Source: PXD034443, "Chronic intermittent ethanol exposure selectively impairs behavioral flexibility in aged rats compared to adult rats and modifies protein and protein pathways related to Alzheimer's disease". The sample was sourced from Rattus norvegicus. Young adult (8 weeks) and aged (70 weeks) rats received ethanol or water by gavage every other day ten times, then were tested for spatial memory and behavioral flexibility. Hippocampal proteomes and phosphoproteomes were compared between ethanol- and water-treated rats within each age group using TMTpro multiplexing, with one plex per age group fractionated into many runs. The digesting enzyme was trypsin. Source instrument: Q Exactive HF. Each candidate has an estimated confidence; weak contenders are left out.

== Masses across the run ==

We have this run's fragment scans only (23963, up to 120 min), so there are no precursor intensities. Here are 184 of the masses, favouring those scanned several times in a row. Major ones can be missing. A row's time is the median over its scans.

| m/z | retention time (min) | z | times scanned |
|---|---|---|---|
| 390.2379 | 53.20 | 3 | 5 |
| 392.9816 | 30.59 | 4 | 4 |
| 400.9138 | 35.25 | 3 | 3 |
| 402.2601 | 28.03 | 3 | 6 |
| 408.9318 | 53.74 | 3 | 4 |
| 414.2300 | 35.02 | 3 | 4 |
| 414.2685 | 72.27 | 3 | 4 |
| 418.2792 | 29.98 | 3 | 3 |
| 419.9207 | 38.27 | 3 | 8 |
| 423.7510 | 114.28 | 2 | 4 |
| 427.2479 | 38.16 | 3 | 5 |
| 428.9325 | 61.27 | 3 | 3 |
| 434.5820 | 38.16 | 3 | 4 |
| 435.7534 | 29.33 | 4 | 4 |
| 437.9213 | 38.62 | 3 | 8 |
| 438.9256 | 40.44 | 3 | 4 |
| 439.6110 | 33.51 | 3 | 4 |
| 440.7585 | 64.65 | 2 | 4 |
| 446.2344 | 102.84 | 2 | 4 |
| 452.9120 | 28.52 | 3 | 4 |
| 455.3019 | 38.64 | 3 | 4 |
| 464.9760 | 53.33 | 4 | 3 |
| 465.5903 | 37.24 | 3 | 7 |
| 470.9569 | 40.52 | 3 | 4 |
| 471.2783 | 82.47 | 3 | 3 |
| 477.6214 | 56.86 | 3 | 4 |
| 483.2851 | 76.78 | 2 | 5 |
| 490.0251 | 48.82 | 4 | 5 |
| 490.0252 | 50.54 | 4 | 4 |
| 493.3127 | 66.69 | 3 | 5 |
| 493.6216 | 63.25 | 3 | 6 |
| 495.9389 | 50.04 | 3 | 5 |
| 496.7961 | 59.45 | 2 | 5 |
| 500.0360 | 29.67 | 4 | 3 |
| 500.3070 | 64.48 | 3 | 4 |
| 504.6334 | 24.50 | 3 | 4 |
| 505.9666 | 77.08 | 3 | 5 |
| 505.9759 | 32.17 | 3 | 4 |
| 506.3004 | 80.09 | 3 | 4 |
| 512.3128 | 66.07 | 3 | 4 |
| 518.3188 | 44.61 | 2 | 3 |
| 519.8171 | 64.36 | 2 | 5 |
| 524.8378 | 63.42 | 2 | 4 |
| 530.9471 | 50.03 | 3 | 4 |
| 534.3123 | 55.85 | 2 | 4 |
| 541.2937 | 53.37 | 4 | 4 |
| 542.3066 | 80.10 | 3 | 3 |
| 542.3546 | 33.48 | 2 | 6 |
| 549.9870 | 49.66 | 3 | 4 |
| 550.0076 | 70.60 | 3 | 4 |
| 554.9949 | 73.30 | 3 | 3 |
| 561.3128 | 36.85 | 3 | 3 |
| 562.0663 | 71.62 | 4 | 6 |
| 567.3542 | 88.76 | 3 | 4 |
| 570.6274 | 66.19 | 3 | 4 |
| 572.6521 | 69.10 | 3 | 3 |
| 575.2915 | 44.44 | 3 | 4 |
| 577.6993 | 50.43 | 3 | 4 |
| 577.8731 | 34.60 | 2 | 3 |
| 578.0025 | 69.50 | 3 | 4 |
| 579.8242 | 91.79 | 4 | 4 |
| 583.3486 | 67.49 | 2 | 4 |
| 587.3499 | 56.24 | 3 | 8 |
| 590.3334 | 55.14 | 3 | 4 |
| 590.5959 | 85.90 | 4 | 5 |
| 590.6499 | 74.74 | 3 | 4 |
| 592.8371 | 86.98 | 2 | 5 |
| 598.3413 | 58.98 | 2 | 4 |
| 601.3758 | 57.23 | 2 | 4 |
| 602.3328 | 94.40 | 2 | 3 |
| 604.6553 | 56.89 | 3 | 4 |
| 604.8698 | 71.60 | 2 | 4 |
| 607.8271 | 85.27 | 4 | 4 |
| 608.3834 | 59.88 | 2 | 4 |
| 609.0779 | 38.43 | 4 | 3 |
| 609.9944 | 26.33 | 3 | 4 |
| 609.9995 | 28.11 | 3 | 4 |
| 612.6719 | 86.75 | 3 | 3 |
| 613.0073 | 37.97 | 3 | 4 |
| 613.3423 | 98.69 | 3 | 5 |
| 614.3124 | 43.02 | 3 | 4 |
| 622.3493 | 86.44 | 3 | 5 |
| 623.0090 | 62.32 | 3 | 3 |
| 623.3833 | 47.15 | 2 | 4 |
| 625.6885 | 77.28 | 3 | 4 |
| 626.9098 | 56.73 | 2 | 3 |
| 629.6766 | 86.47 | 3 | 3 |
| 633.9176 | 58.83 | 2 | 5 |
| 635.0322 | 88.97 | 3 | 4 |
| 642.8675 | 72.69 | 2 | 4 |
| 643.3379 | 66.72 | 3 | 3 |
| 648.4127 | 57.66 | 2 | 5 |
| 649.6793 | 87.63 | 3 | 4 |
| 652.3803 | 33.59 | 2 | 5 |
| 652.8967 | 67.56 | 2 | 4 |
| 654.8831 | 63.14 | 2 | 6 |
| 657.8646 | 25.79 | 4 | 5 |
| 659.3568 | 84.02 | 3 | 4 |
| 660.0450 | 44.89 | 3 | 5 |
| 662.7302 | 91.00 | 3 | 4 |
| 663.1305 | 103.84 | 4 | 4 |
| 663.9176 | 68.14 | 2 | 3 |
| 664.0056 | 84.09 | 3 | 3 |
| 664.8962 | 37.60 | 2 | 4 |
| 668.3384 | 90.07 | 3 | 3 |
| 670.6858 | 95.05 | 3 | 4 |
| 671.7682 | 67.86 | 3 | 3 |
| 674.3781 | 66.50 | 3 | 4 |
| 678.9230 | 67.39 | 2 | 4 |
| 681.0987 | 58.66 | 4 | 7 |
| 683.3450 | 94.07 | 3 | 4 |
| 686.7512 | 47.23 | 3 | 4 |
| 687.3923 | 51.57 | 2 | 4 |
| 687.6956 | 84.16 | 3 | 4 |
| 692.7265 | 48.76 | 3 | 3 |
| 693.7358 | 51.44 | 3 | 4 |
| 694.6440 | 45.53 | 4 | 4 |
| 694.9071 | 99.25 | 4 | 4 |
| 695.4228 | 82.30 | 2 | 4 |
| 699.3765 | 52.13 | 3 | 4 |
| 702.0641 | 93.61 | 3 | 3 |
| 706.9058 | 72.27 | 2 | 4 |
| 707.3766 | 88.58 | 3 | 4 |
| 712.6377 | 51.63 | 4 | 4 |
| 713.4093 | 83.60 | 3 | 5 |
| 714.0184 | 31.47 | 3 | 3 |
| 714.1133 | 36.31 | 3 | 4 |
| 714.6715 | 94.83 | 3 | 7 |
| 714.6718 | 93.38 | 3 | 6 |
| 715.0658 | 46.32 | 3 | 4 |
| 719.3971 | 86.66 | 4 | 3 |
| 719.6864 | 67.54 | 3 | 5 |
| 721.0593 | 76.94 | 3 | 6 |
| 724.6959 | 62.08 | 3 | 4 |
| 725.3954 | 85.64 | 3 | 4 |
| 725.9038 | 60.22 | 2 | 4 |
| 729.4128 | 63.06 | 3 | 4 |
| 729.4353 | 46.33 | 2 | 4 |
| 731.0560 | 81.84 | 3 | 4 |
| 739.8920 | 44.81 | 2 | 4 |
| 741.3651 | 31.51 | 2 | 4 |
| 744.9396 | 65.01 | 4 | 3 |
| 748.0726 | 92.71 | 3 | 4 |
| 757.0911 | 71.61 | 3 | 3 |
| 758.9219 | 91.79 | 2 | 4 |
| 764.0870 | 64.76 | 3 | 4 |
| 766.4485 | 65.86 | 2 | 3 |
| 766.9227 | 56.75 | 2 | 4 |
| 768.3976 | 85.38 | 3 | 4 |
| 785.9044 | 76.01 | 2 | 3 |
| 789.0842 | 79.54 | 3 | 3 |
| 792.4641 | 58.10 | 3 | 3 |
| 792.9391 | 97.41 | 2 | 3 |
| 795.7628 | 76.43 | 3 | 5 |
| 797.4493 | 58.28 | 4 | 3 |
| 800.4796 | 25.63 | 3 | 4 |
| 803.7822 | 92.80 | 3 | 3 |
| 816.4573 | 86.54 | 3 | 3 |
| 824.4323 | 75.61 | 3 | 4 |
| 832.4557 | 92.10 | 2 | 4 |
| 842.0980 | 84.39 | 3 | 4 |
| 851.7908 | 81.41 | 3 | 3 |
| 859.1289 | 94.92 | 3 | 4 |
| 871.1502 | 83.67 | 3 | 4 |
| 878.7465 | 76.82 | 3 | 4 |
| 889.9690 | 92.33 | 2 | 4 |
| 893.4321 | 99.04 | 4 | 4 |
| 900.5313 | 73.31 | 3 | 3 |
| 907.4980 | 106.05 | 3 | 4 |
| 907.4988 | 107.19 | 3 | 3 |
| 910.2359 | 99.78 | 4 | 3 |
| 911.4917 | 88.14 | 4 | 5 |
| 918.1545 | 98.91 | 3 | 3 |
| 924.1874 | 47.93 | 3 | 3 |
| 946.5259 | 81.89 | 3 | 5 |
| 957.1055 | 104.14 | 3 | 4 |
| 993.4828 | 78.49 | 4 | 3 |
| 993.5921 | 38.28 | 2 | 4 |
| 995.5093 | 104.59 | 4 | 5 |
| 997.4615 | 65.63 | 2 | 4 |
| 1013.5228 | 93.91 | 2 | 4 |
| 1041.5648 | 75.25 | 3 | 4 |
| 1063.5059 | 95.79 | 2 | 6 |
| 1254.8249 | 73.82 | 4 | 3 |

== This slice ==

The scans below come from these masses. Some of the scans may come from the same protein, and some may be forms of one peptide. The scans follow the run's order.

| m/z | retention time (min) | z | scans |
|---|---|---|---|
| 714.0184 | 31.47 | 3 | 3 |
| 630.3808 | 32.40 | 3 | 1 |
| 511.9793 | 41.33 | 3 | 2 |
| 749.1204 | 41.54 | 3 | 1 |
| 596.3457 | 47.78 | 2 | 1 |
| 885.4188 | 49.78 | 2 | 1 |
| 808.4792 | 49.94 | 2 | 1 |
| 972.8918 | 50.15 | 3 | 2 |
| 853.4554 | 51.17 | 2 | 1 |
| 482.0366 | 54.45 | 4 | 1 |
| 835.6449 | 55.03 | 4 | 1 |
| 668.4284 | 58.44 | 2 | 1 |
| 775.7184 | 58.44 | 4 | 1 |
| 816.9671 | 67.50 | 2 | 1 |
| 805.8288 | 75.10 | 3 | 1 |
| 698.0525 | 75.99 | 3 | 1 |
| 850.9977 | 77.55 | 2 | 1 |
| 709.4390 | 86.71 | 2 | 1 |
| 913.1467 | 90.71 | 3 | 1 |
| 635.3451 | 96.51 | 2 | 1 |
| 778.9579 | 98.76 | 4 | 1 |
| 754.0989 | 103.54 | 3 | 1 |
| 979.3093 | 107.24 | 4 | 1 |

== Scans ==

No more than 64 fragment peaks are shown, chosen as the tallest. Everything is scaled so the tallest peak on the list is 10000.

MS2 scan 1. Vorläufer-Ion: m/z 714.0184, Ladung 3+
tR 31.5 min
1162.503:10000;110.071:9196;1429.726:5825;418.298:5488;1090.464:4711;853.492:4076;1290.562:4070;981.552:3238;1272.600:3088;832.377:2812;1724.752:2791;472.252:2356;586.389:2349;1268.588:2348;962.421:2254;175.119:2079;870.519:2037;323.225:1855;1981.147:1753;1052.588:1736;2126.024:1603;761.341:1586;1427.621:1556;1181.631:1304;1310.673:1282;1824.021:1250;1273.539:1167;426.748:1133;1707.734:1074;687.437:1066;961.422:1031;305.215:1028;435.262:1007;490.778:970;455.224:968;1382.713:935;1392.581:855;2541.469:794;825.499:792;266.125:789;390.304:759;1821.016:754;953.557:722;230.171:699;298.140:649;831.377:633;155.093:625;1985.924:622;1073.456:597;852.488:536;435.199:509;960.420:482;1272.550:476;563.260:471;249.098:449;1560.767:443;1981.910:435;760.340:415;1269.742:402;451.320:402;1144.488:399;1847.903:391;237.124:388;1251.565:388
Peak annotations: [(110.07, "immonium H"), (175.12, "y1"), (298.14, "PAE internal"), (305.22, "cleaved tag"), (390.30, "a1"), (418.30, "b1"), (426.75, "b5^2"), (435.20, "PAEH internal"), (455.22, "y4-NH3"), (472.25, "y4"), (490.78, "b6^2"), (563.26, "PAEHQ internal"), (586.39, "b3"), (760.34, "y6"), (831.38, "y7"), (852.49, "b5"), (960.42, "y8")]
Best candidate: (+304.21)-LPAEHQAEEAC(+57.02)QPAER (firm)
From: Lipopolysaccharide-responsive and beige-like anchor protein (Lrba, A0A0G2JYR4)

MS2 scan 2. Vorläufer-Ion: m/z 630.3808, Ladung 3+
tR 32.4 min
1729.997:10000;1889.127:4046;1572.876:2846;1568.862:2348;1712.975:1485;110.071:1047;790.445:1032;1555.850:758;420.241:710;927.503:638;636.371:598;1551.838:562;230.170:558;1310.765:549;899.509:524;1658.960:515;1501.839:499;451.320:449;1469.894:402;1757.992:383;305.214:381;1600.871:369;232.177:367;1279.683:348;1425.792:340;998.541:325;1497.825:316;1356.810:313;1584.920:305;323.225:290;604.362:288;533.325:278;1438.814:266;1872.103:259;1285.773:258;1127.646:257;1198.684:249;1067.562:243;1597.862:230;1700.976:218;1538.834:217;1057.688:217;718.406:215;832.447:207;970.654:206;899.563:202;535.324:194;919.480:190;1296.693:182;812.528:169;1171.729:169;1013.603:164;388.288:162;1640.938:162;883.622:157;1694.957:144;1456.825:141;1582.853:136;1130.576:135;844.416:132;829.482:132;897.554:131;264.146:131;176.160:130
Peak annotations: [(305.21, "cleaved tag"), (420.24, "b1"), (451.32, "y1"), (533.33, "b2"), (604.36, "b3"), (718.41, "b4"), (832.45, "b5"), (883.62, "y2"), (919.48, "b6"), (970.65, "y3"), (1057.69, "y4"), (1171.73, "y5"), (1285.77, "y6"), (1356.81, "y7"), (1438.81, "b8"), (1469.89, "y8"), (1889.13, "p")]
Best candidate: (+304.21)-DLANNSSK(+304.21)K(+304.21) (good)
From: Trifunctional enzyme subunit alpha, mitochondrial (Hadha, Q64428)

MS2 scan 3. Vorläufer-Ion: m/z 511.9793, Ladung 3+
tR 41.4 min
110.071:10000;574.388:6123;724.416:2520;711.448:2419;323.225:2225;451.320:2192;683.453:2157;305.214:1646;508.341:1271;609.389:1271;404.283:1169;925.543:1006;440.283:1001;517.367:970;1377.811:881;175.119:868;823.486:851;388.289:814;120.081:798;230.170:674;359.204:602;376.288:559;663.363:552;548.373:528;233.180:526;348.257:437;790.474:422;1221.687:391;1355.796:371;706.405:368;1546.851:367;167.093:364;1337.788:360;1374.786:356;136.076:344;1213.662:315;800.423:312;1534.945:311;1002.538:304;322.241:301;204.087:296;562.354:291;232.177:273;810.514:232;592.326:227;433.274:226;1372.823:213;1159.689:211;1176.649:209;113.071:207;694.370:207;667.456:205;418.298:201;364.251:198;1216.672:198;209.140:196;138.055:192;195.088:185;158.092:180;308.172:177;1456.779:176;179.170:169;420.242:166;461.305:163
Peak annotations: [(110.07, "immonium H"), (167.09, "GH-CO internal"), (195.09, "GH internal"), (305.21, "cleaved tag"), (308.17, "LGH internal"), (376.29, "a1"), (404.28, "b1"), (451.32, "y1"), (508.34, "y2"), (517.37, "b2"), (574.39, "b3"), (609.39, "y3"), (683.45, "a4"), (706.41, "y4-H2O"), (711.45, "b4"), (724.42, "y4"), (810.51, "b5"), (823.49, "y5"), (925.54, "b6")]
Best candidate: (+304.21)-VLGHVDTGK(+304.21) (firm)
From: Eukaryotic translation initiation factor 5B (Eif5b, B2GUV7)

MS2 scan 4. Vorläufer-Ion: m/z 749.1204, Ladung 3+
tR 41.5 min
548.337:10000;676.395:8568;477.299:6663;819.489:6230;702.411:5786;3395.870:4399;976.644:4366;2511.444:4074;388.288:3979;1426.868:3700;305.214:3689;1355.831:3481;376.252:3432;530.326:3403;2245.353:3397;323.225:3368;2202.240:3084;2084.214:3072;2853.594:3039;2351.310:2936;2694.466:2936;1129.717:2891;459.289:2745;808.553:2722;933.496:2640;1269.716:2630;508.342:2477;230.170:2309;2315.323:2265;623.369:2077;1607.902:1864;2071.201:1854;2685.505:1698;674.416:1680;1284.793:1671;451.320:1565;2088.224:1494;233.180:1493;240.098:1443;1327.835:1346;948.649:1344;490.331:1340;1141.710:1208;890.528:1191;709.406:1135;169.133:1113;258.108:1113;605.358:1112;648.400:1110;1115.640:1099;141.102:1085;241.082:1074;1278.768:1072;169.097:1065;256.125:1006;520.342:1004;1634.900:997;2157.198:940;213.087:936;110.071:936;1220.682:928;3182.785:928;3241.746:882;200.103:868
Peak annotations: [(200.10, "GAA internal"), (305.21, "cleaved tag"), (376.25, "b1"), (451.32, "y1"), (490.33, "y2-H2O"), (508.34, "y2"), (605.36, "y3-H2O"), (623.37, "y3"), (808.55, "b2"), (819.49, "y5"), (890.53, "y6"), (948.65, "a4"), (976.64, "b4"), (1115.64, "y9"), (1269.72, "y11"), (1284.79, "b8"), (1327.84, "a9"), (1355.83, "b9"), (1426.87, "b10"), (2245.35, "p")]
Best candidate: (+304.21)-AK(+304.21)PAPGPGAAPVDGK(+304.21) (firm)
From: U3 small nucleolar RNA-interacting protein 2 (Rrp9, F7EPW8)

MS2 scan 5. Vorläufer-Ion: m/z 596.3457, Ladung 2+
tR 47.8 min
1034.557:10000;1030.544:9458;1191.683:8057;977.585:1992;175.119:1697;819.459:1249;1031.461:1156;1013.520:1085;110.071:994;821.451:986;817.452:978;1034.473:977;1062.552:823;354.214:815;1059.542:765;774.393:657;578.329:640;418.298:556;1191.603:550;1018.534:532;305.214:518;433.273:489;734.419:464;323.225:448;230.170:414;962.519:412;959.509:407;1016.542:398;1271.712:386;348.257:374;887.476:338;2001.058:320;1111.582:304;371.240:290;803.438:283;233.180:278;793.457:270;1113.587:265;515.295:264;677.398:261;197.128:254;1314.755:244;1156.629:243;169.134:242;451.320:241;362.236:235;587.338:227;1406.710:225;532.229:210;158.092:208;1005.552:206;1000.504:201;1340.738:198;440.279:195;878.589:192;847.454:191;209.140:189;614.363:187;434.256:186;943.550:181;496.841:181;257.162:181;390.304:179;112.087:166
Peak annotations: [(112.09, "immonium R-NH3"), (158.09, "y1-NH3"), (175.12, "y1"), (257.16, "y2-NH3"), (305.21, "cleaved tag"), (354.21, "y3-NH3"), (371.24, "y3"), (390.30, "a1"), (418.30, "b1"), (515.30, "y5"), (578.33, "b2"), (587.34, "p-H2O^2"), (614.36, "y6"), (677.40, "b3"), (734.42, "b4"), (774.39, "y7"), (793.46, "a5"), (803.44, "b5-H2O"), (821.45, "b5"), (1191.68, "p")]
Best candidate: (+304.21)-LC(+57.02)VGSPVR (good)
From: E3 ubiquitin-protein ligase HUWE1 (Huwe1, P51593)

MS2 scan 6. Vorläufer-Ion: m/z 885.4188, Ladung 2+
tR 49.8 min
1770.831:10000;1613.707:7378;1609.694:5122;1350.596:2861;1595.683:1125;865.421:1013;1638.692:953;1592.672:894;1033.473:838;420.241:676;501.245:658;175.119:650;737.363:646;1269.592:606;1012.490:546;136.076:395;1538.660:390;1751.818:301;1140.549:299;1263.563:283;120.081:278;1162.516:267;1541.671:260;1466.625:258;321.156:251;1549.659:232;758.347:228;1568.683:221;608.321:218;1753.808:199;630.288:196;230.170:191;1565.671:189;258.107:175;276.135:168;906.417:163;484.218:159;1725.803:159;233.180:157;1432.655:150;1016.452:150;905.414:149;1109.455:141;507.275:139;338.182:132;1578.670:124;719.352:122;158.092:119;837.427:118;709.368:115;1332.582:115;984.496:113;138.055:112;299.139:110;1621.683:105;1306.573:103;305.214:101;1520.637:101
Peak annotations: [(120.08, "immonium F"), (136.08, "immonium Y"), (158.09, "y1-NH3"), (175.12, "y1"), (305.21, "cleaved tag"), (321.16, "y2-NH3"), (338.18, "y2"), (420.24, "b1"), (484.22, "y3-NH3"), (501.25, "y3"), (507.28, "b2"), (608.32, "b3"), (630.29, "y4"), (709.37, "a4"), (719.35, "b4-H2O"), (737.36, "b4"), (758.35, "y5"), (837.43, "a5"), (865.42, "b5"), (905.41, "y6"), (906.42, "y6 M+1"), (984.50, "a6"), (1012.49, "b6"), (1016.45, "y7-NH3"), (1033.47, "y7"), (1140.55, "b7"), (1162.52, "y8"), (1263.56, "y9"), (1269.59, "b8"), (1332.58, "y10-H2O"), (1350.60, "y10"), (1432.66, "b9")]
Best candidate: (+304.21)-DSTEQFQEYYR (firm)
From: WD repeat domain 47 (Wdr47, G3V9M3)

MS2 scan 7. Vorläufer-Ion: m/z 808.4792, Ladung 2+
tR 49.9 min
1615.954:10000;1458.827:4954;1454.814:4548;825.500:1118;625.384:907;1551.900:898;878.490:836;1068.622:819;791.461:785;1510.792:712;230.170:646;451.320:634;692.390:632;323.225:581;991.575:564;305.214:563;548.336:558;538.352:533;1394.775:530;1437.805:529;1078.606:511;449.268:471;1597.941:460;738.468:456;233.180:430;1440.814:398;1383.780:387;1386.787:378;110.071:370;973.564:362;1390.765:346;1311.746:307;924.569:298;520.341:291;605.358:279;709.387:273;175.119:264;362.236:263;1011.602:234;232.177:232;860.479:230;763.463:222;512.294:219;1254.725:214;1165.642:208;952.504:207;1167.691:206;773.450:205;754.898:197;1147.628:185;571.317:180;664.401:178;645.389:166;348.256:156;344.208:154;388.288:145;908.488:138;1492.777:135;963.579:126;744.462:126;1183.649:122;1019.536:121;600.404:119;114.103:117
Peak annotations: [(305.21, "cleaved tag"), (362.24, "b1"), (449.27, "b2"), (451.32, "y1"), (520.34, "a3"), (538.35, "y2"), (548.34, "b3"), (605.36, "b4"), (625.38, "y3"), (692.39, "b5"), (738.47, "y4"), (763.46, "a6"), (773.45, "b6-H2O"), (791.46, "b6"), (825.50, "y5"), (860.48, "b7-H2O"), (878.49, "b7"), (924.57, "y6"), (963.58, "a8"), (973.56, "b8-H2O"), (991.58, "b8"), (1011.60, "y7"), (1068.62, "y8"), (1078.61, "b9"), (1147.63, "b10-H2O"), (1165.64, "b10"), (1167.69, "y9"), (1254.73, "y10"), (1615.95, "p")]
Best candidate: (+304.21)-GSVGSVSLSSK(+304.21) (firm)
From: EFR3 homolog A (Efr3a, A0ABK0LXL3)

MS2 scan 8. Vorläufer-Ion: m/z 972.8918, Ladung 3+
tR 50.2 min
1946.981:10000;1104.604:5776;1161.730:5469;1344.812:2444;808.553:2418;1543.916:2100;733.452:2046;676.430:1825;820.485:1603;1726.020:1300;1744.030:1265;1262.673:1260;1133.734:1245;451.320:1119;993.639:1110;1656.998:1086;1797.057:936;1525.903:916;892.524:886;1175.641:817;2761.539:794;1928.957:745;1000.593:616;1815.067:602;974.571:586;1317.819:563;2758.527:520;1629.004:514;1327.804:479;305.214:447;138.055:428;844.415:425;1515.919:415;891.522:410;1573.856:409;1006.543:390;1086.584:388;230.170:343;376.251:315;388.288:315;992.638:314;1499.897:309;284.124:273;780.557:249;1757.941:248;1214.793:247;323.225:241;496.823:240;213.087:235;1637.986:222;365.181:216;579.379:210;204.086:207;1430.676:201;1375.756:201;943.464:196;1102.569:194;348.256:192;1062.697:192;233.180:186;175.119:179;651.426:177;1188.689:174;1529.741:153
Peak annotations: [(284.12, "APD internal"), (305.21, "cleaved tag"), (348.26, "a1"), (376.25, "b1"), (451.32, "y1"), (496.82, "b4^2"), (579.38, "y2"), (676.43, "y3"), (733.45, "y4"), (780.56, "a2"), (808.55, "b2"), (820.49, "y5"), (891.52, "y6"), (992.64, "b4"), (1006.54, "y7"), (1086.58, "y8-NH3"), (1344.81, "b8"), (1637.99, "b11-H2O")]
Best candidate: (+304.21)-AK(+304.21)PSPAPSPTISAPDASGPQK(+304.21) (firm)
From: Peroxisomal biogenesis factor 19 (Pex19, Q9QYU1)

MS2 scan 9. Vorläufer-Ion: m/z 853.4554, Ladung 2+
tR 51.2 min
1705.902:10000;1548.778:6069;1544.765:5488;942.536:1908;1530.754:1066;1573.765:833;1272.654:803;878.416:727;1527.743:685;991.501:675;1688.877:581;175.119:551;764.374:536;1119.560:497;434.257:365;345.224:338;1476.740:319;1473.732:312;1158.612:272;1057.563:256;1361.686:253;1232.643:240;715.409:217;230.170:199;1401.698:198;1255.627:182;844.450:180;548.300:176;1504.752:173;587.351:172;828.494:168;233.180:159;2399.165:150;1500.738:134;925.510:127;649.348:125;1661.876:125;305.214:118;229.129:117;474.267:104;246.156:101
Peak annotations: [(175.12, "y1"), (229.13, "y2-NH3"), (246.16, "y2"), (305.21, "cleaved tag"), (345.22, "y3"), (434.26, "b1"), (474.27, "y4"), (548.30, "b2"), (587.35, "y5"), (649.35, "b3"), (715.41, "y6"), (764.37, "b4"), (828.49, "y7"), (844.45, "p-H2O^2"), (878.42, "b5"), (925.51, "y8-NH3"), (942.54, "y8"), (991.50, "b6"), (1057.56, "y9"), (1119.56, "b7"), (1158.61, "y10"), (1232.64, "b8"), (1255.63, "y11-NH3"), (1272.65, "y11"), (1361.69, "b9"), (1705.90, "p")]
Best candidate: (+304.21)-ENTDNIQLEVAR (firm)
From: Adhesion G protein-coupled receptor L3 (Adgrl3, Q9Z173)

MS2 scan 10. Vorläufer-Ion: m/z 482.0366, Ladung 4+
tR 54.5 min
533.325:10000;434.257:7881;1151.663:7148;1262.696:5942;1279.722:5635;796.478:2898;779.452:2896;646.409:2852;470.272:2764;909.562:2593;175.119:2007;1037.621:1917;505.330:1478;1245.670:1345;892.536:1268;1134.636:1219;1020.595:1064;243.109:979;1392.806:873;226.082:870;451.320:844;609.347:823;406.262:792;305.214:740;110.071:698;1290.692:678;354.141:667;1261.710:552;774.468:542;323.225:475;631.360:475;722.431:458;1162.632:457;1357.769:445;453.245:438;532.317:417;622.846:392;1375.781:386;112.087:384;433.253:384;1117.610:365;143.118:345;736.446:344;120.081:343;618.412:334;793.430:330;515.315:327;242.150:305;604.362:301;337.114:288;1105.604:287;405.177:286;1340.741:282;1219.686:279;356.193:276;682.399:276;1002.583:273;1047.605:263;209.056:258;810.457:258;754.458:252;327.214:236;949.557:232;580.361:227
Peak annotations: [(112.09, "immonium R-NH3"), (175.12, "y1"), (242.15, "LQ internal"), (243.11, "QN internal"), (305.21, "cleaved tag"), (327.21, "GIR internal"), (356.19, "y3-NH3"), (406.26, "a1"), (434.26, "b1"), (453.25, "y4-NH3"), (470.27, "y4"), (505.33, "a2"), (515.32, "b2-H2O"), (533.33, "b2"), (609.35, "y5-NH3"), (618.41, "a3"), (631.36, "y11-H2O^2"), (646.41, "b3"), (722.43, "y6-NH3"), (774.47, "b4"), (779.45, "y7-NH3"), (796.48, "y7"), (892.54, "y8-NH3"), (909.56, "y8"), (1020.60, "y9-NH3"), (1037.62, "y9"), (1134.64, "y10-NH3"), (1151.66, "y10"), (1261.71, "y11-H2O"), (1262.70, "y11-NH3"), (1279.72, "y11"), (1375.78, "y12-NH3"), (1392.81, "y12")]
Best candidate: (+304.21)-EVLQNQLGIRPPTR (firm)
From: E3 ubiquitin-protein ligase HUWE1 (Huwe1, P51593)

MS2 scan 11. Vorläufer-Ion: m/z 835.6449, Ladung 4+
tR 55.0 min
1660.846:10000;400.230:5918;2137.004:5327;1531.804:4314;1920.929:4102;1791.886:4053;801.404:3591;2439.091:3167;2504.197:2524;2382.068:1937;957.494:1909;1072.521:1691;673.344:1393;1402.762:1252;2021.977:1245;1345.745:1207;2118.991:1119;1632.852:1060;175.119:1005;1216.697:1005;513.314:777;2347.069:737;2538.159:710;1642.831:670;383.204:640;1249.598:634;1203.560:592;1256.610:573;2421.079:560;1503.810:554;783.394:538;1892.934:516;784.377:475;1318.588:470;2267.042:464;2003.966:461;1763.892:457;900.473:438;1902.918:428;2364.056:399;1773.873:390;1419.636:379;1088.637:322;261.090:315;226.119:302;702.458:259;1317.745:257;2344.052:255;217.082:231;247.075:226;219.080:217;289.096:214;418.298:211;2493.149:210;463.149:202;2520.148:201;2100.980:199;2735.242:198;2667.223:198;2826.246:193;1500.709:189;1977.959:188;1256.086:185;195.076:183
Peak annotations: [(175.12, "y1"), (217.08, "TD internal"), (219.08, "DM-CO internal"), (226.12, "PQ internal"), (247.08, "DM internal"), (261.09, "EM internal"), (289.10, "QC(+57.02) internal"), (383.20, "y3-NH3"), (400.23, "y3"), (418.30, "b1"), (463.15, "TDMD internal"), (513.31, "y4"), (673.34, "y5"), (702.46, "b3"), (784.38, "y6-NH3"), (801.40, "y6"), (900.47, "y7"), (957.49, "y8"), (1072.52, "y9"), (1088.64, "b7"), (1203.56, "y10"), (1216.70, "b8"), (1317.75, "a9"), (1318.59, "y11"), (1345.75, "b9"), (1402.76, "b10"), (1419.64, "y12"), (1503.81, "a11"), (1531.80, "b11"), (1632.85, "a12"), (1642.83, "b12-H2O"), (1660.85, "b12"), (1763.89, "a13"), (1773.87, "b13-H2O"), (1791.89, "b13"), (1892.93, "a14"), (1902.92, "b14-H2O"), (1920.93, "b14"), (2003.97, "b15-H2O"), (2021.98, "b15"), (2118.99, "b16-H2O"), (2137.00, "b16"), (2667.22, "b21")]
Best candidate: (+304.21)-IQRPSTTQEGEEMETDMDGVQC(+57.02)IPQR (firm)
From: a variant or close relative of E3 ubiquitin-protein ligase HUWE1 (Huwe1, P51593)

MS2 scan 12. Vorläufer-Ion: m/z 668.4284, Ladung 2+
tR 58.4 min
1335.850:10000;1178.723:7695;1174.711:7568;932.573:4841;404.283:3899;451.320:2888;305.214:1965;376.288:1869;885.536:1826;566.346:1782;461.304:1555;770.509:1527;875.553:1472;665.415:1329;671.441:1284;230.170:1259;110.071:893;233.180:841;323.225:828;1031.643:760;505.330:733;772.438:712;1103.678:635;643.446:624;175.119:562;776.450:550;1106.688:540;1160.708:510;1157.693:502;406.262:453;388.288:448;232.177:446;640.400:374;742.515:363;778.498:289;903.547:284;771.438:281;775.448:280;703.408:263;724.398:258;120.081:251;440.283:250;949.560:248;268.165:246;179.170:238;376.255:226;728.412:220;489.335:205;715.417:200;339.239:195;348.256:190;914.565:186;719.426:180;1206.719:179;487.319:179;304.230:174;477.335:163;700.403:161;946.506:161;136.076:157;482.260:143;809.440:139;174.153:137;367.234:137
Peak annotations: [(268.17, "GPL internal"), (305.21, "cleaved tag"), (367.23, "GPLV internal"), (376.29, "a1"), (404.28, "b1"), (451.32, "y1"), (461.30, "b2"), (566.35, "y2"), (643.45, "a4"), (665.42, "y3"), (671.44, "b4"), (742.52, "a5"), (770.51, "b5"), (778.50, "y4"), (875.55, "y5"), (885.54, "b6"), (914.57, "y6-H2O"), (932.57, "y6"), (1335.85, "p")]
Best candidate: (+304.21)-VGPLVDK(+304.21) (firm)
From: Teneurin-2 (Tenm2, Q9R1K2)

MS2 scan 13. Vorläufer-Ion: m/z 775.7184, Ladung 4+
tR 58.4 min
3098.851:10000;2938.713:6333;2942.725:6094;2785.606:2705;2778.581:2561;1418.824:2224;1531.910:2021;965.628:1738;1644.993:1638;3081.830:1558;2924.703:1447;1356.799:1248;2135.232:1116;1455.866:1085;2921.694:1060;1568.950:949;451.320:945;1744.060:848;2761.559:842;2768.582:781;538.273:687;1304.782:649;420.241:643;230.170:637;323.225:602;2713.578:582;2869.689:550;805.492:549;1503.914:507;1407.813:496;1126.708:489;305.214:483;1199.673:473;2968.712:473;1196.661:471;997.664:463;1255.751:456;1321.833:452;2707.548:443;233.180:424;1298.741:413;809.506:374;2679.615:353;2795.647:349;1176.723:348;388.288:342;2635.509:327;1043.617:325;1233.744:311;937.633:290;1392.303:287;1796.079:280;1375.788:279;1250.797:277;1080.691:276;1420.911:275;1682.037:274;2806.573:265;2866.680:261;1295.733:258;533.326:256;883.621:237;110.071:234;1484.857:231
Peak annotations: [(305.21, "cleaved tag"), (420.24, "b1"), (451.32, "y1"), (533.33, "b2"), (883.62, "y2"), (937.63, "a3"), (965.63, "b3"), (997.66, "y3"), (1126.71, "y4"), (1176.72, "b5"), (1233.74, "b6"), (1255.75, "y5"), (1304.78, "b7"), (1356.80, "y6"), (1418.82, "b8"), (1455.87, "y7"), (1503.91, "a9"), (1531.91, "b9"), (1568.95, "y8"), (1644.99, "b10"), (1682.04, "y9"), (1744.06, "b11"), (1796.08, "y10"), (2135.23, "y14")]
Best candidate: (+304.21)-DLK(+304.21)PNGANILVTEENK(+304.21)K(+304.21) (firm)
From: E3 ubiquitin-protein ligase HUWE1 (Huwe1, P51593)

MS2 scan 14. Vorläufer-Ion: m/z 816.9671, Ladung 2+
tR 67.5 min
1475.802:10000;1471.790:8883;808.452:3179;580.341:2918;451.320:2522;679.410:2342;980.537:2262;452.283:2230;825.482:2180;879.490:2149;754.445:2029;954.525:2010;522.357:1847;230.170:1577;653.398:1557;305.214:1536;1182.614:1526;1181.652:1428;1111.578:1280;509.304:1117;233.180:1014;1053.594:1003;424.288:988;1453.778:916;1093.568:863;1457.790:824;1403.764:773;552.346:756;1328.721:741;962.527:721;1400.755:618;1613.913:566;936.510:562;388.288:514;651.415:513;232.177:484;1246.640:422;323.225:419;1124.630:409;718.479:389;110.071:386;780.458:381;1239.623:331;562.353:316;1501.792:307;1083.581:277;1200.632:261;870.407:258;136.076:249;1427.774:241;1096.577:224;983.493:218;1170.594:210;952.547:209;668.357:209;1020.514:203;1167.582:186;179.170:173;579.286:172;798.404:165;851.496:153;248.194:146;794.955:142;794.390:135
Peak annotations: [(305.21, "cleaved tag"), (424.29, "a1"), (451.32, "y1"), (452.28, "b1"), (509.30, "b2"), (522.36, "y2"), (552.35, "a3"), (580.34, "b3"), (651.42, "a4"), (653.40, "y3"), (679.41, "b4"), (754.45, "y4"), (780.46, "a5"), (808.45, "b5"), (825.48, "y5"), (851.50, "a6"), (879.49, "b6"), (936.51, "y6-H2O"), (952.55, "a7"), (954.53, "y6"), (962.53, "b7-H2O"), (980.54, "b7"), (1053.59, "y7"), (1083.58, "a8"), (1093.57, "b8-H2O"), (1111.58, "b8"), (1124.63, "y8"), (1181.65, "y9"), (1182.61, "b9")]
Best candidate: (+304.21)-FGAVEATMAK(+304.21) (firm)
From: Prostaglandin E synthase 2 (Ptges2, D4AE56)

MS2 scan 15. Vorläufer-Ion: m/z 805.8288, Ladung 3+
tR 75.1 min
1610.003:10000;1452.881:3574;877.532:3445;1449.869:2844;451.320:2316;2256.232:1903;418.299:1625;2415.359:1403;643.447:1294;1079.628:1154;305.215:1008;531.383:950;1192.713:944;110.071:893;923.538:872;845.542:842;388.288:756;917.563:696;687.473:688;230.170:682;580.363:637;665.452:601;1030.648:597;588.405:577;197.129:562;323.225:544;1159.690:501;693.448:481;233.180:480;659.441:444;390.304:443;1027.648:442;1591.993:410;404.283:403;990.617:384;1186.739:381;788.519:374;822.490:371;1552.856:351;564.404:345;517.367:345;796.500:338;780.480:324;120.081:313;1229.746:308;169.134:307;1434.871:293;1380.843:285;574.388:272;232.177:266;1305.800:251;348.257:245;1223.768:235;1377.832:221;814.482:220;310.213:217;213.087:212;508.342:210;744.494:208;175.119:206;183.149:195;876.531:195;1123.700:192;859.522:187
Peak annotations: [(305.22, "cleaved tag"), (451.32, "y1"), (564.40, "y2"), (665.45, "y3"), (780.48, "y4"), (845.54, "b5"), (859.52, "y5-H2O"), (877.53, "y5"), (990.62, "y6"), (1186.74, "y8"), (1229.75, "b9")]
Best candidate: TTPLK(+304.21)PSSLPVIPDTIK(+304.21) (firm)
From: E3 ubiquitin-protein ligase HUWE1 (Huwe1, P51593)

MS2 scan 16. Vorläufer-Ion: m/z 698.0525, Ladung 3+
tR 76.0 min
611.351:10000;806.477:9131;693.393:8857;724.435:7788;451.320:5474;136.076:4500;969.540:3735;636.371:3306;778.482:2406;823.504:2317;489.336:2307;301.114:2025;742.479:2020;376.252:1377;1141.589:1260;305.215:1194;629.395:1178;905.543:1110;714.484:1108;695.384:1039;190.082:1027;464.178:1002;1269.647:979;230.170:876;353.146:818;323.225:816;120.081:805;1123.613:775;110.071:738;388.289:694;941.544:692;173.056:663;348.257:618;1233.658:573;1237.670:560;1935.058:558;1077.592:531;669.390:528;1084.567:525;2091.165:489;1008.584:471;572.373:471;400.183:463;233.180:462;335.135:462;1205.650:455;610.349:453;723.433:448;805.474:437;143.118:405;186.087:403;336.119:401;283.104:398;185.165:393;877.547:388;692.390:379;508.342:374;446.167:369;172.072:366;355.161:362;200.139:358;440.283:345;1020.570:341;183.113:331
Peak annotations: [(136.08, "immonium Y"), (173.06, "N(+0.98)G internal"), (186.09, "GQ internal"), (301.11, "N(+0.98)GQ internal"), (305.22, "cleaved tag"), (336.12, "YN(+0.98)G internal"), (348.26, "a1"), (376.25, "b1"), (400.18, "N(+0.98)GQV internal"), (451.32, "y1"), (464.18, "YN(+0.98)GQ internal"), (489.34, "b2"), (572.37, "b3-CH4SO"), (611.35, "y2"), (629.40, "b4-CH4SO"), (636.37, "b3"), (693.39, "b4"), (724.44, "y3"), (742.48, "b5-CH4SO"), (778.48, "a5"), (806.48, "b5"), (823.50, "y4"), (905.54, "b6-CH4SO"), (941.54, "a6"), (969.54, "b6"), (1008.58, "y6"), (1020.57, "b7-CH4SO"), (1077.59, "b8-CH4SO"), (1084.57, "b7"), (1123.61, "y7"), (1141.59, "b8"), (1205.65, "b9-CH4SO"), (1269.65, "b9")]
Best candidate: (+304.21)-ALM(+15.99)GLYN(+0.98)GQVLC(+57.02)K(+304.21) (firm)
From: Trifunctional enzyme subunit alpha, mitochondrial (Hadha, Q64428)

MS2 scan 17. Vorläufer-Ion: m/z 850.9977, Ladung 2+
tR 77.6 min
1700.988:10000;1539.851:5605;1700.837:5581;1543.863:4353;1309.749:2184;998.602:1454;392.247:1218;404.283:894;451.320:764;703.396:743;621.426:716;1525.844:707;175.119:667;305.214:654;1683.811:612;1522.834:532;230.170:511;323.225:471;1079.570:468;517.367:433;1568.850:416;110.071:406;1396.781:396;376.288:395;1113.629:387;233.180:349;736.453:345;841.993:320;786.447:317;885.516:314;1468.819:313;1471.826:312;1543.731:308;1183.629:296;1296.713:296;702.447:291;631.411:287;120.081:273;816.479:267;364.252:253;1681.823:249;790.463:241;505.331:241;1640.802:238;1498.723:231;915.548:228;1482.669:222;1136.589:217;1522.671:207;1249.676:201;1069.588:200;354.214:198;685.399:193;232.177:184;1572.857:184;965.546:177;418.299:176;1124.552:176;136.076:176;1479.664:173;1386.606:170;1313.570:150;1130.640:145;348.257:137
Peak annotations: [(175.12, "y1"), (305.21, "cleaved tag"), (354.21, "y3-NH3"), (364.25, "a1"), (392.25, "b1"), (685.40, "y7"), (703.40, "b4"), (786.45, "y8"), (816.48, "b5"), (841.99, "p-H2O^2"), (885.52, "y9"), (915.55, "b6"), (998.60, "y10"), (1113.63, "y11"), (1130.64, "b9"), (1309.75, "y13"), (1700.99, "p")]
Best candidate: (+304.21)-SPVDIVTGGISPVR (firm)
From: Lipopolysaccharide-responsive and beige-like anchor protein (Lrba, A0A0G2JYR4)

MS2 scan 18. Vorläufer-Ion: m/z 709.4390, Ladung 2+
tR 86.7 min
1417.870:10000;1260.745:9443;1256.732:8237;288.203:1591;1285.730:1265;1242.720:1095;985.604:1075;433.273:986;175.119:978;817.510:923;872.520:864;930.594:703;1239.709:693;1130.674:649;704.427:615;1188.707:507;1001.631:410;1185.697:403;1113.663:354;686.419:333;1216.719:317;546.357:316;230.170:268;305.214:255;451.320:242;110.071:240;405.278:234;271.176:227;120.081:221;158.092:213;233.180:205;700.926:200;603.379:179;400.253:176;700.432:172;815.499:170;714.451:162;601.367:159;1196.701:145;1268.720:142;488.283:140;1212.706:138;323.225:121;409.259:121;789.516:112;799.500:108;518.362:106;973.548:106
Peak annotations: [(158.09, "y1-NH3"), (175.12, "y1"), (271.18, "y2-NH3"), (288.20, "y2"), (305.21, "cleaved tag"), (405.28, "a1"), (433.27, "b1"), (488.28, "y4"), (518.36, "a2"), (546.36, "b2"), (601.37, "y5"), (603.38, "b3"), (686.42, "b4-H2O"), (700.43, "p-H2O^2"), (700.93, "p-NH3^2"), (704.43, "b4"), (714.45, "y6"), (789.52, "a5"), (799.50, "b5-H2O"), (815.50, "y7"), (817.51, "b5"), (872.52, "y8"), (930.59, "b6"), (985.60, "y9"), (1001.63, "b7"), (1130.67, "b8"), (1417.87, "p")]
Best candidate: (+304.21)-QIGTLLAELR (firm)
From: E3 ubiquitin-protein ligase HUWE1 (Huwe1, P51593)

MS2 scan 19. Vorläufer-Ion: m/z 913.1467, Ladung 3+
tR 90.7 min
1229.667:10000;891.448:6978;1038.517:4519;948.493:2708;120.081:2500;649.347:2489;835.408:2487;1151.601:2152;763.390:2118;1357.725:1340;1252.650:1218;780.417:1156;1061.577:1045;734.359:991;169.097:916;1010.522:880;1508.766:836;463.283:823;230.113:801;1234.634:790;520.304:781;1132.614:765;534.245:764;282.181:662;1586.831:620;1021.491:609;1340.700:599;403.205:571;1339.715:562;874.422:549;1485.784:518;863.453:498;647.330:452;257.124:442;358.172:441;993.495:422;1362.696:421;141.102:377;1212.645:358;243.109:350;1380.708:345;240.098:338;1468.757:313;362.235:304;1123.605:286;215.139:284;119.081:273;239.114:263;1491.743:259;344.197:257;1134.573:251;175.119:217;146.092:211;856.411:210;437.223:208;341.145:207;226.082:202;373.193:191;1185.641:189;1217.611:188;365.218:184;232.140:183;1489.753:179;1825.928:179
Peak annotations: [(120.08, "immonium F"), (141.10, "PA-CO internal"), (169.10, "PA internal"), (175.12, "y1"), (215.14, "LT internal"), (230.11, "TQ internal"), (232.14, "y2"), (243.11, "NQ internal"), (257.12, "QQ internal"), (282.18, "PAI internal"), (358.17, "TQQ internal"), (362.24, "b1"), (403.21, "y4"), (463.28, "b2"), (520.30, "b3"), (534.25, "y5"), (647.33, "y6"), (649.35, "b4"), (734.36, "y7"), (763.39, "b5"), (835.41, "y8"), (863.45, "a6"), (874.42, "b6-NH3"), (891.45, "b6"), (948.49, "y9"), (1010.52, "a7"), (1021.49, "b7-NH3"), (1038.52, "b7"), (1061.58, "y10"), (1123.61, "a8"), (1132.61, "y11"), (1134.57, "b8-NH3"), (1151.60, "b8"), (1212.65, "y12-NH3"), (1229.67, "y12"), (1234.63, "b9-H2O"), (1252.65, "b9"), (1339.72, "y13-H2O"), (1340.70, "y13-NH3"), (1357.73, "y13"), (1362.70, "b10-H2O"), (1380.71, "b10"), (1468.76, "y14-NH3"), (1485.78, "y14"), (1491.74, "b11-NH3"), (1508.77, "b11"), (1586.83, "y15")]
Best candidate: (+304.21)-GTGENQFLTQQPAIITSIMGNGR (firm)
From: Teneurin-2 (Tenm2, Q9R1K2)

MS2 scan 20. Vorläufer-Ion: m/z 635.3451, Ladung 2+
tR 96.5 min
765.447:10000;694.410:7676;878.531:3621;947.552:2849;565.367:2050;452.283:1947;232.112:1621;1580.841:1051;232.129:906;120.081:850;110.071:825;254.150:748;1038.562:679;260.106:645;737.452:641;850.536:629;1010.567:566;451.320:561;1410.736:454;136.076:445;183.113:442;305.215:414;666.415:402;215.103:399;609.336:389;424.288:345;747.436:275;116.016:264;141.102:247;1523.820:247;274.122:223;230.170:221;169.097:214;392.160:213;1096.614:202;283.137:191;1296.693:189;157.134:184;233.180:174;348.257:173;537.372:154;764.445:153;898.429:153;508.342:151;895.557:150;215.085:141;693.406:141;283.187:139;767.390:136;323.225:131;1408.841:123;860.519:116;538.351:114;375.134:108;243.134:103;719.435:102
Peak annotations: [(120.08, "immonium F"), (215.10, "y2-NH3"), (232.11, "C(+57.02)V-CO internal"), (232.13, "y2"), (243.13, "LE internal"), (260.11, "C(+57.02)V internal"), (274.12, "LC(+57.02) internal"), (305.22, "cleaved tag"), (375.13, "y3-NH3"), (392.16, "y3"), (424.29, "a1"), (452.28, "b1"), (537.37, "a2"), (565.37, "b2"), (666.42, "a3"), (694.41, "b3"), (737.45, "a4"), (747.44, "b4-H2O"), (765.45, "b4"), (850.54, "a5"), (860.52, "b5-H2O"), (878.53, "b5"), (1010.57, "a6"), (1038.56, "b6")]
Best candidate: (+304.21)-FLEALC(+57.02)VN (firm)
From: WD repeat domain 47 (Wdr47, G3V9M3)

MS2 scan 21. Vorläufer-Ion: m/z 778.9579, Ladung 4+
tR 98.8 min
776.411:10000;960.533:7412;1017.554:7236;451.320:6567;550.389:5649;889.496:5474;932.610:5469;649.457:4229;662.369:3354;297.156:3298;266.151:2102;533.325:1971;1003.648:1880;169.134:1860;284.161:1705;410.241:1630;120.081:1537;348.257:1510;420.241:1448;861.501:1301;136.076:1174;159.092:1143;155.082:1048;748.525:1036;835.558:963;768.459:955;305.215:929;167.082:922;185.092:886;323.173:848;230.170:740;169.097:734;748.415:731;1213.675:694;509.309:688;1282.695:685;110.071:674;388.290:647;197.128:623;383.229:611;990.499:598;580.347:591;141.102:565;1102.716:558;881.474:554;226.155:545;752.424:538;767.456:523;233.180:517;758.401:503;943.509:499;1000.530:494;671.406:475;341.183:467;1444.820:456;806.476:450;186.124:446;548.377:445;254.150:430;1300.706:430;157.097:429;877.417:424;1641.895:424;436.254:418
Peak annotations: [(141.10, "PA-CO internal"), (155.08, "GP internal"), (157.10, "PS-CO internal"), (167.08, "PS-H2O internal"), (169.10, "PA internal"), (169.13, "PV-CO internal"), (185.09, "PS internal"), (197.13, "PV internal"), (254.15, "GPV internal"), (266.15, "PVS-H2O internal"), (284.16, "PVS internal"), (297.16, "PAQ internal"), (305.22, "cleaved tag"), (341.18, "GPVS internal"), (383.23, "PSVV internal"), (410.24, "PAQL internal"), (420.24, "b1"), (451.32, "y1"), (509.31, "PAQLV internal"), (533.33, "b2"), (550.39, "y2"), (580.35, "PAQLVA internal"), (649.46, "y3"), (662.37, "b3"), (748.42, "a4"), (748.53, "y4"), (758.40, "b4-H2O"), (776.41, "b4"), (835.56, "y5"), (861.50, "a5"), (889.50, "b5"), (932.61, "y6"), (943.51, "b6-NH3"), (960.53, "b6"), (1000.53, "b7-NH3"), (1003.65, "y7"), (1017.55, "b7"), (1102.72, "y8"), (1213.68, "b9"), (1282.70, "b10-H2O"), (1300.71, "b10")]
Best candidate: (+304.21)-DLENLAGPVSLSTPAQLVAPSVVVK(+304.21) (firm)
From: Lipopolysaccharide-responsive and beige-like anchor protein (Lrba, A0A0G2JYR4)

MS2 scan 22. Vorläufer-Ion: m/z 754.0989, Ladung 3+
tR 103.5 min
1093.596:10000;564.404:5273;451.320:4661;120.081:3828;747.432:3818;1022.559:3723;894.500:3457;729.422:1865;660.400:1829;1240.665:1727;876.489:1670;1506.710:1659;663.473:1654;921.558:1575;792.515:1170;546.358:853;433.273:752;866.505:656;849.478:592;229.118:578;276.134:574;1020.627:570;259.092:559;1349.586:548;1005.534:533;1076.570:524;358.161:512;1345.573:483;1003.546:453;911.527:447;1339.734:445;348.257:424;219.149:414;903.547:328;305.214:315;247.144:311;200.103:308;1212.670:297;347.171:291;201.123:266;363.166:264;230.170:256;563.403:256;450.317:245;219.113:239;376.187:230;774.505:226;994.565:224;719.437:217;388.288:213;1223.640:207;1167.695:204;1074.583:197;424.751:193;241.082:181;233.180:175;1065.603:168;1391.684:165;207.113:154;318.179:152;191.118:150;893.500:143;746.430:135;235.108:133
Peak annotations: [(120.08, "immonium F"), (191.12, "AF-CO internal"), (200.10, "QA internal"), (201.12, "VE-CO internal"), (207.11, "SF-CO internal"), (219.11, "AF internal"), (219.15, "FV-CO internal"), (229.12, "VE internal"), (235.11, "SF internal"), (241.08, "EE-H2O internal"), (247.14, "FV internal"), (259.09, "EE internal"), (276.13, "FQ internal"), (305.21, "cleaved tag"), (318.18, "AFV internal"), (347.17, "FQA internal"), (358.16, "VEE internal"), (363.17, "SFQ internal"), (376.19, "FVE internal"), (433.27, "b1"), (451.32, "y1"), (546.36, "b2"), (564.40, "y2"), (660.40, "b3"), (663.47, "y3"), (719.44, "a4"), (729.42, "b4-H2O"), (747.43, "b4"), (774.51, "y4-H2O"), (792.52, "y4"), (866.51, "a5"), (876.49, "b5-H2O"), (894.50, "b5"), (903.55, "y5-H2O"), (921.56, "y5"), (994.57, "a6"), (1005.53, "b6-NH3"), (1020.63, "y6"), (1022.56, "b6"), (1065.60, "a7"), (1076.57, "b7-NH3"), (1093.60, "b7"), (1167.70, "y7"), (1212.67, "a8"), (1223.64, "b8-NH3"), (1240.67, "b8"), (1339.73, "b9")]
Best candidate: (+304.21)-QINSFQAFVEEVLK(+304.21) (firm)
From: Potassium channel tetramerization domain containing 21 (ENSRNOG00000071147, A0A8I6GJ26)

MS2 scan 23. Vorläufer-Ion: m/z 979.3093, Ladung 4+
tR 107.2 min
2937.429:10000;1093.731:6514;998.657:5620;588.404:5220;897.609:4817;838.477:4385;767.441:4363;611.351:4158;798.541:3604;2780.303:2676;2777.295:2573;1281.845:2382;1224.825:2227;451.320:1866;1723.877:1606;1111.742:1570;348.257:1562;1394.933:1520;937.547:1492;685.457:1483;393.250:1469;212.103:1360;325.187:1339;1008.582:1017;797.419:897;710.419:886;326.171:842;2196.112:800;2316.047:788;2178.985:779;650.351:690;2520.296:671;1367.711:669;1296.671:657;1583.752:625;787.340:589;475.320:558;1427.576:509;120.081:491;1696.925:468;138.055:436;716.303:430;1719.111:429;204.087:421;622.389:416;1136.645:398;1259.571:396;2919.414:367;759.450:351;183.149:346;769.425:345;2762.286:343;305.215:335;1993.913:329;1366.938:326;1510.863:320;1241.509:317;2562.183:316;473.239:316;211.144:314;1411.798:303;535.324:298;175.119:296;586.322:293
Peak annotations: [(120.08, "immonium F"), (183.15, "LP-CO internal"), (211.14, "LP internal"), (212.10, "PN internal"), (305.22, "cleaved tag"), (325.19, "LPN internal"), (326.17, "PID internal"), (451.32, "y1"), (473.24, "PIDF internal"), (475.32, "b2"), (535.32, "PNLPI internal"), (588.40, "b3"), (611.35, "y2"), (650.35, "PNLPID internal"), (685.46, "b4"), (710.42, "y3"), (767.44, "y4"), (798.54, "b5"), (838.48, "y5"), (897.61, "b6"), (937.55, "y6"), (998.66, "b7"), (1008.58, "y7"), (1093.73, "b8-H2O"), (1111.74, "b8"), (1136.65, "y8"), (1224.83, "b9"), (1281.85, "b10"), (1296.67, "y9"), (1366.94, "a11"), (1367.71, "y10"), (1394.93, "b11"), (1719.11, "b14"), (1723.88, "y14"), (2196.11, "y18"), (2520.30, "y21")]
Best candidate: (+304.21)-GLLPLVTILGLPNLPIDFPTSAAC(+57.02)QAVAGVC(+57.02)K(+304.21) (firm)
From: E3 ubiquitin-protein ligase HUWE1 (Huwe1, P51593)

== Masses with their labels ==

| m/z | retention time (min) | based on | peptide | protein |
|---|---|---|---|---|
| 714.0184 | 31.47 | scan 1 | (+304.21)-LPAEHQAEEAC(+57.02)QPAER | Lrba |
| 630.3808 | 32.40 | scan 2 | (+304.21)-DLANNSSK(+304.21)K(+304.21) | Hadha |
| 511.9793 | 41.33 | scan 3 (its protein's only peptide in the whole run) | (+304.21)-VLGHVDTGK(+304.21) | Eif5b (rests on one peptide) |
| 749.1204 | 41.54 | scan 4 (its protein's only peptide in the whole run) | (+304.21)-AK(+304.21)PAPGPGAAPVDGK(+304.21) | Rrp9 (rests on one peptide) |
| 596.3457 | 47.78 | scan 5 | (+304.21)-LC(+57.02)VGSPVR | Huwe1 |
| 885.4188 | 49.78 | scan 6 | (+304.21)-DSTEQFQEYYR | Wdr47 |
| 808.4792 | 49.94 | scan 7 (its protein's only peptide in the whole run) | (+304.21)-GSVGSVSLSSK(+304.21) | Efr3a (rests on one peptide) |
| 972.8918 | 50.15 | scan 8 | (+304.21)-AK(+304.21)PSPAPSPTISAPDASGPQK(+304.21) | Pex19 |
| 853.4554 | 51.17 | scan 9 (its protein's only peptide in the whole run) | (+304.21)-ENTDNIQLEVAR | Adgrl3 (rests on one peptide) |
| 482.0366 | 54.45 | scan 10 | (+304.21)-EVLQNQLGIRPPTR | Huwe1 |
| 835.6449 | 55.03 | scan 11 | (+304.21)-IQRPSTTQEGEEMETDMDGVQC(+57.02)IPQR | a variant or close relative of Huwe1 |
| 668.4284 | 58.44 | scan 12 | (+304.21)-VGPLVDK(+304.21) | Tenm2 |
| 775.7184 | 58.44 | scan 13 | (+304.21)-DLK(+304.21)PNGANILVTEENK(+304.21)K(+304.21) | Huwe1 |
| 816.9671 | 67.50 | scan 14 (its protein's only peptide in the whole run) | (+304.21)-FGAVEATMAK(+304.21) | Ptges2 (rests on one peptide) |
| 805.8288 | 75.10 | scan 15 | TTPLK(+304.21)PSSLPVIPDTIK(+304.21) | Huwe1 |
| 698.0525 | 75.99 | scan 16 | (+304.21)-ALM(+15.99)GLYN(+0.98)GQVLC(+57.02)K(+304.21) | Hadha |
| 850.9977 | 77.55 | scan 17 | (+304.21)-SPVDIVTGGISPVR | Lrba |
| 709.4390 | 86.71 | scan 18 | (+304.21)-QIGTLLAELR | Huwe1 |
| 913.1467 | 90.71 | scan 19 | (+304.21)-GTGENQFLTQQPAIITSIMGNGR | Tenm2 |
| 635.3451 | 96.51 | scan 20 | (+304.21)-FLEALC(+57.02)VN | Wdr47 |
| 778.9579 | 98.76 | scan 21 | (+304.21)-DLENLAGPVSLSTPAQLVAPSVVVK(+304.21) | Lrba |
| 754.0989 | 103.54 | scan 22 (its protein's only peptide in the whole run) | (+304.21)-QINSFQAFVEEVLK(+304.21) | Potassium channel tetramerization domain containing 21 (A0A8I6GJ26) (rests on one peptide) |
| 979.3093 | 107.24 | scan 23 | (+304.21)-GLLPLVTILGLPNLPIDFPTSAAC(+57.02)QAVAGVC(+57.02)K(+304.21) | Huwe1 |

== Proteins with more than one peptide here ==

- Scans 1, 17 and 21: 3 peptides of Lipopolysaccharide-responsive and beige-like anchor protein (Lrba, A0A0G2JYR4). These scans cover residues 1136-1151, 1511-1524 and 2085-2109 of its 2883 residues.
- Scans 2 and 16: 2 peptides of Trifunctional enzyme subunit alpha, mitochondrial (Hadha, Q64428). These scans cover residues 338-350 and 752-760 of its 763 residues.
- Scans 5, 10, 11, 13, 15, 18 and 23: 7 peptides of E3 ubiquitin-protein ligase HUWE1 (Huwe1, P51593) or of its close relatives.
- Scans 6 and 20: 2 peptides of WD repeat domain 47 (Wdr47, G3V9M3). These scans cover residues 91-98 and 430-440 of its 928 residues.
- Scans 12 and 19: 2 peptides of Teneurin-2 (Tenm2, Q9R1K2). These scans cover residues 1197-1219 and 2068-2074 of its 2774 residues.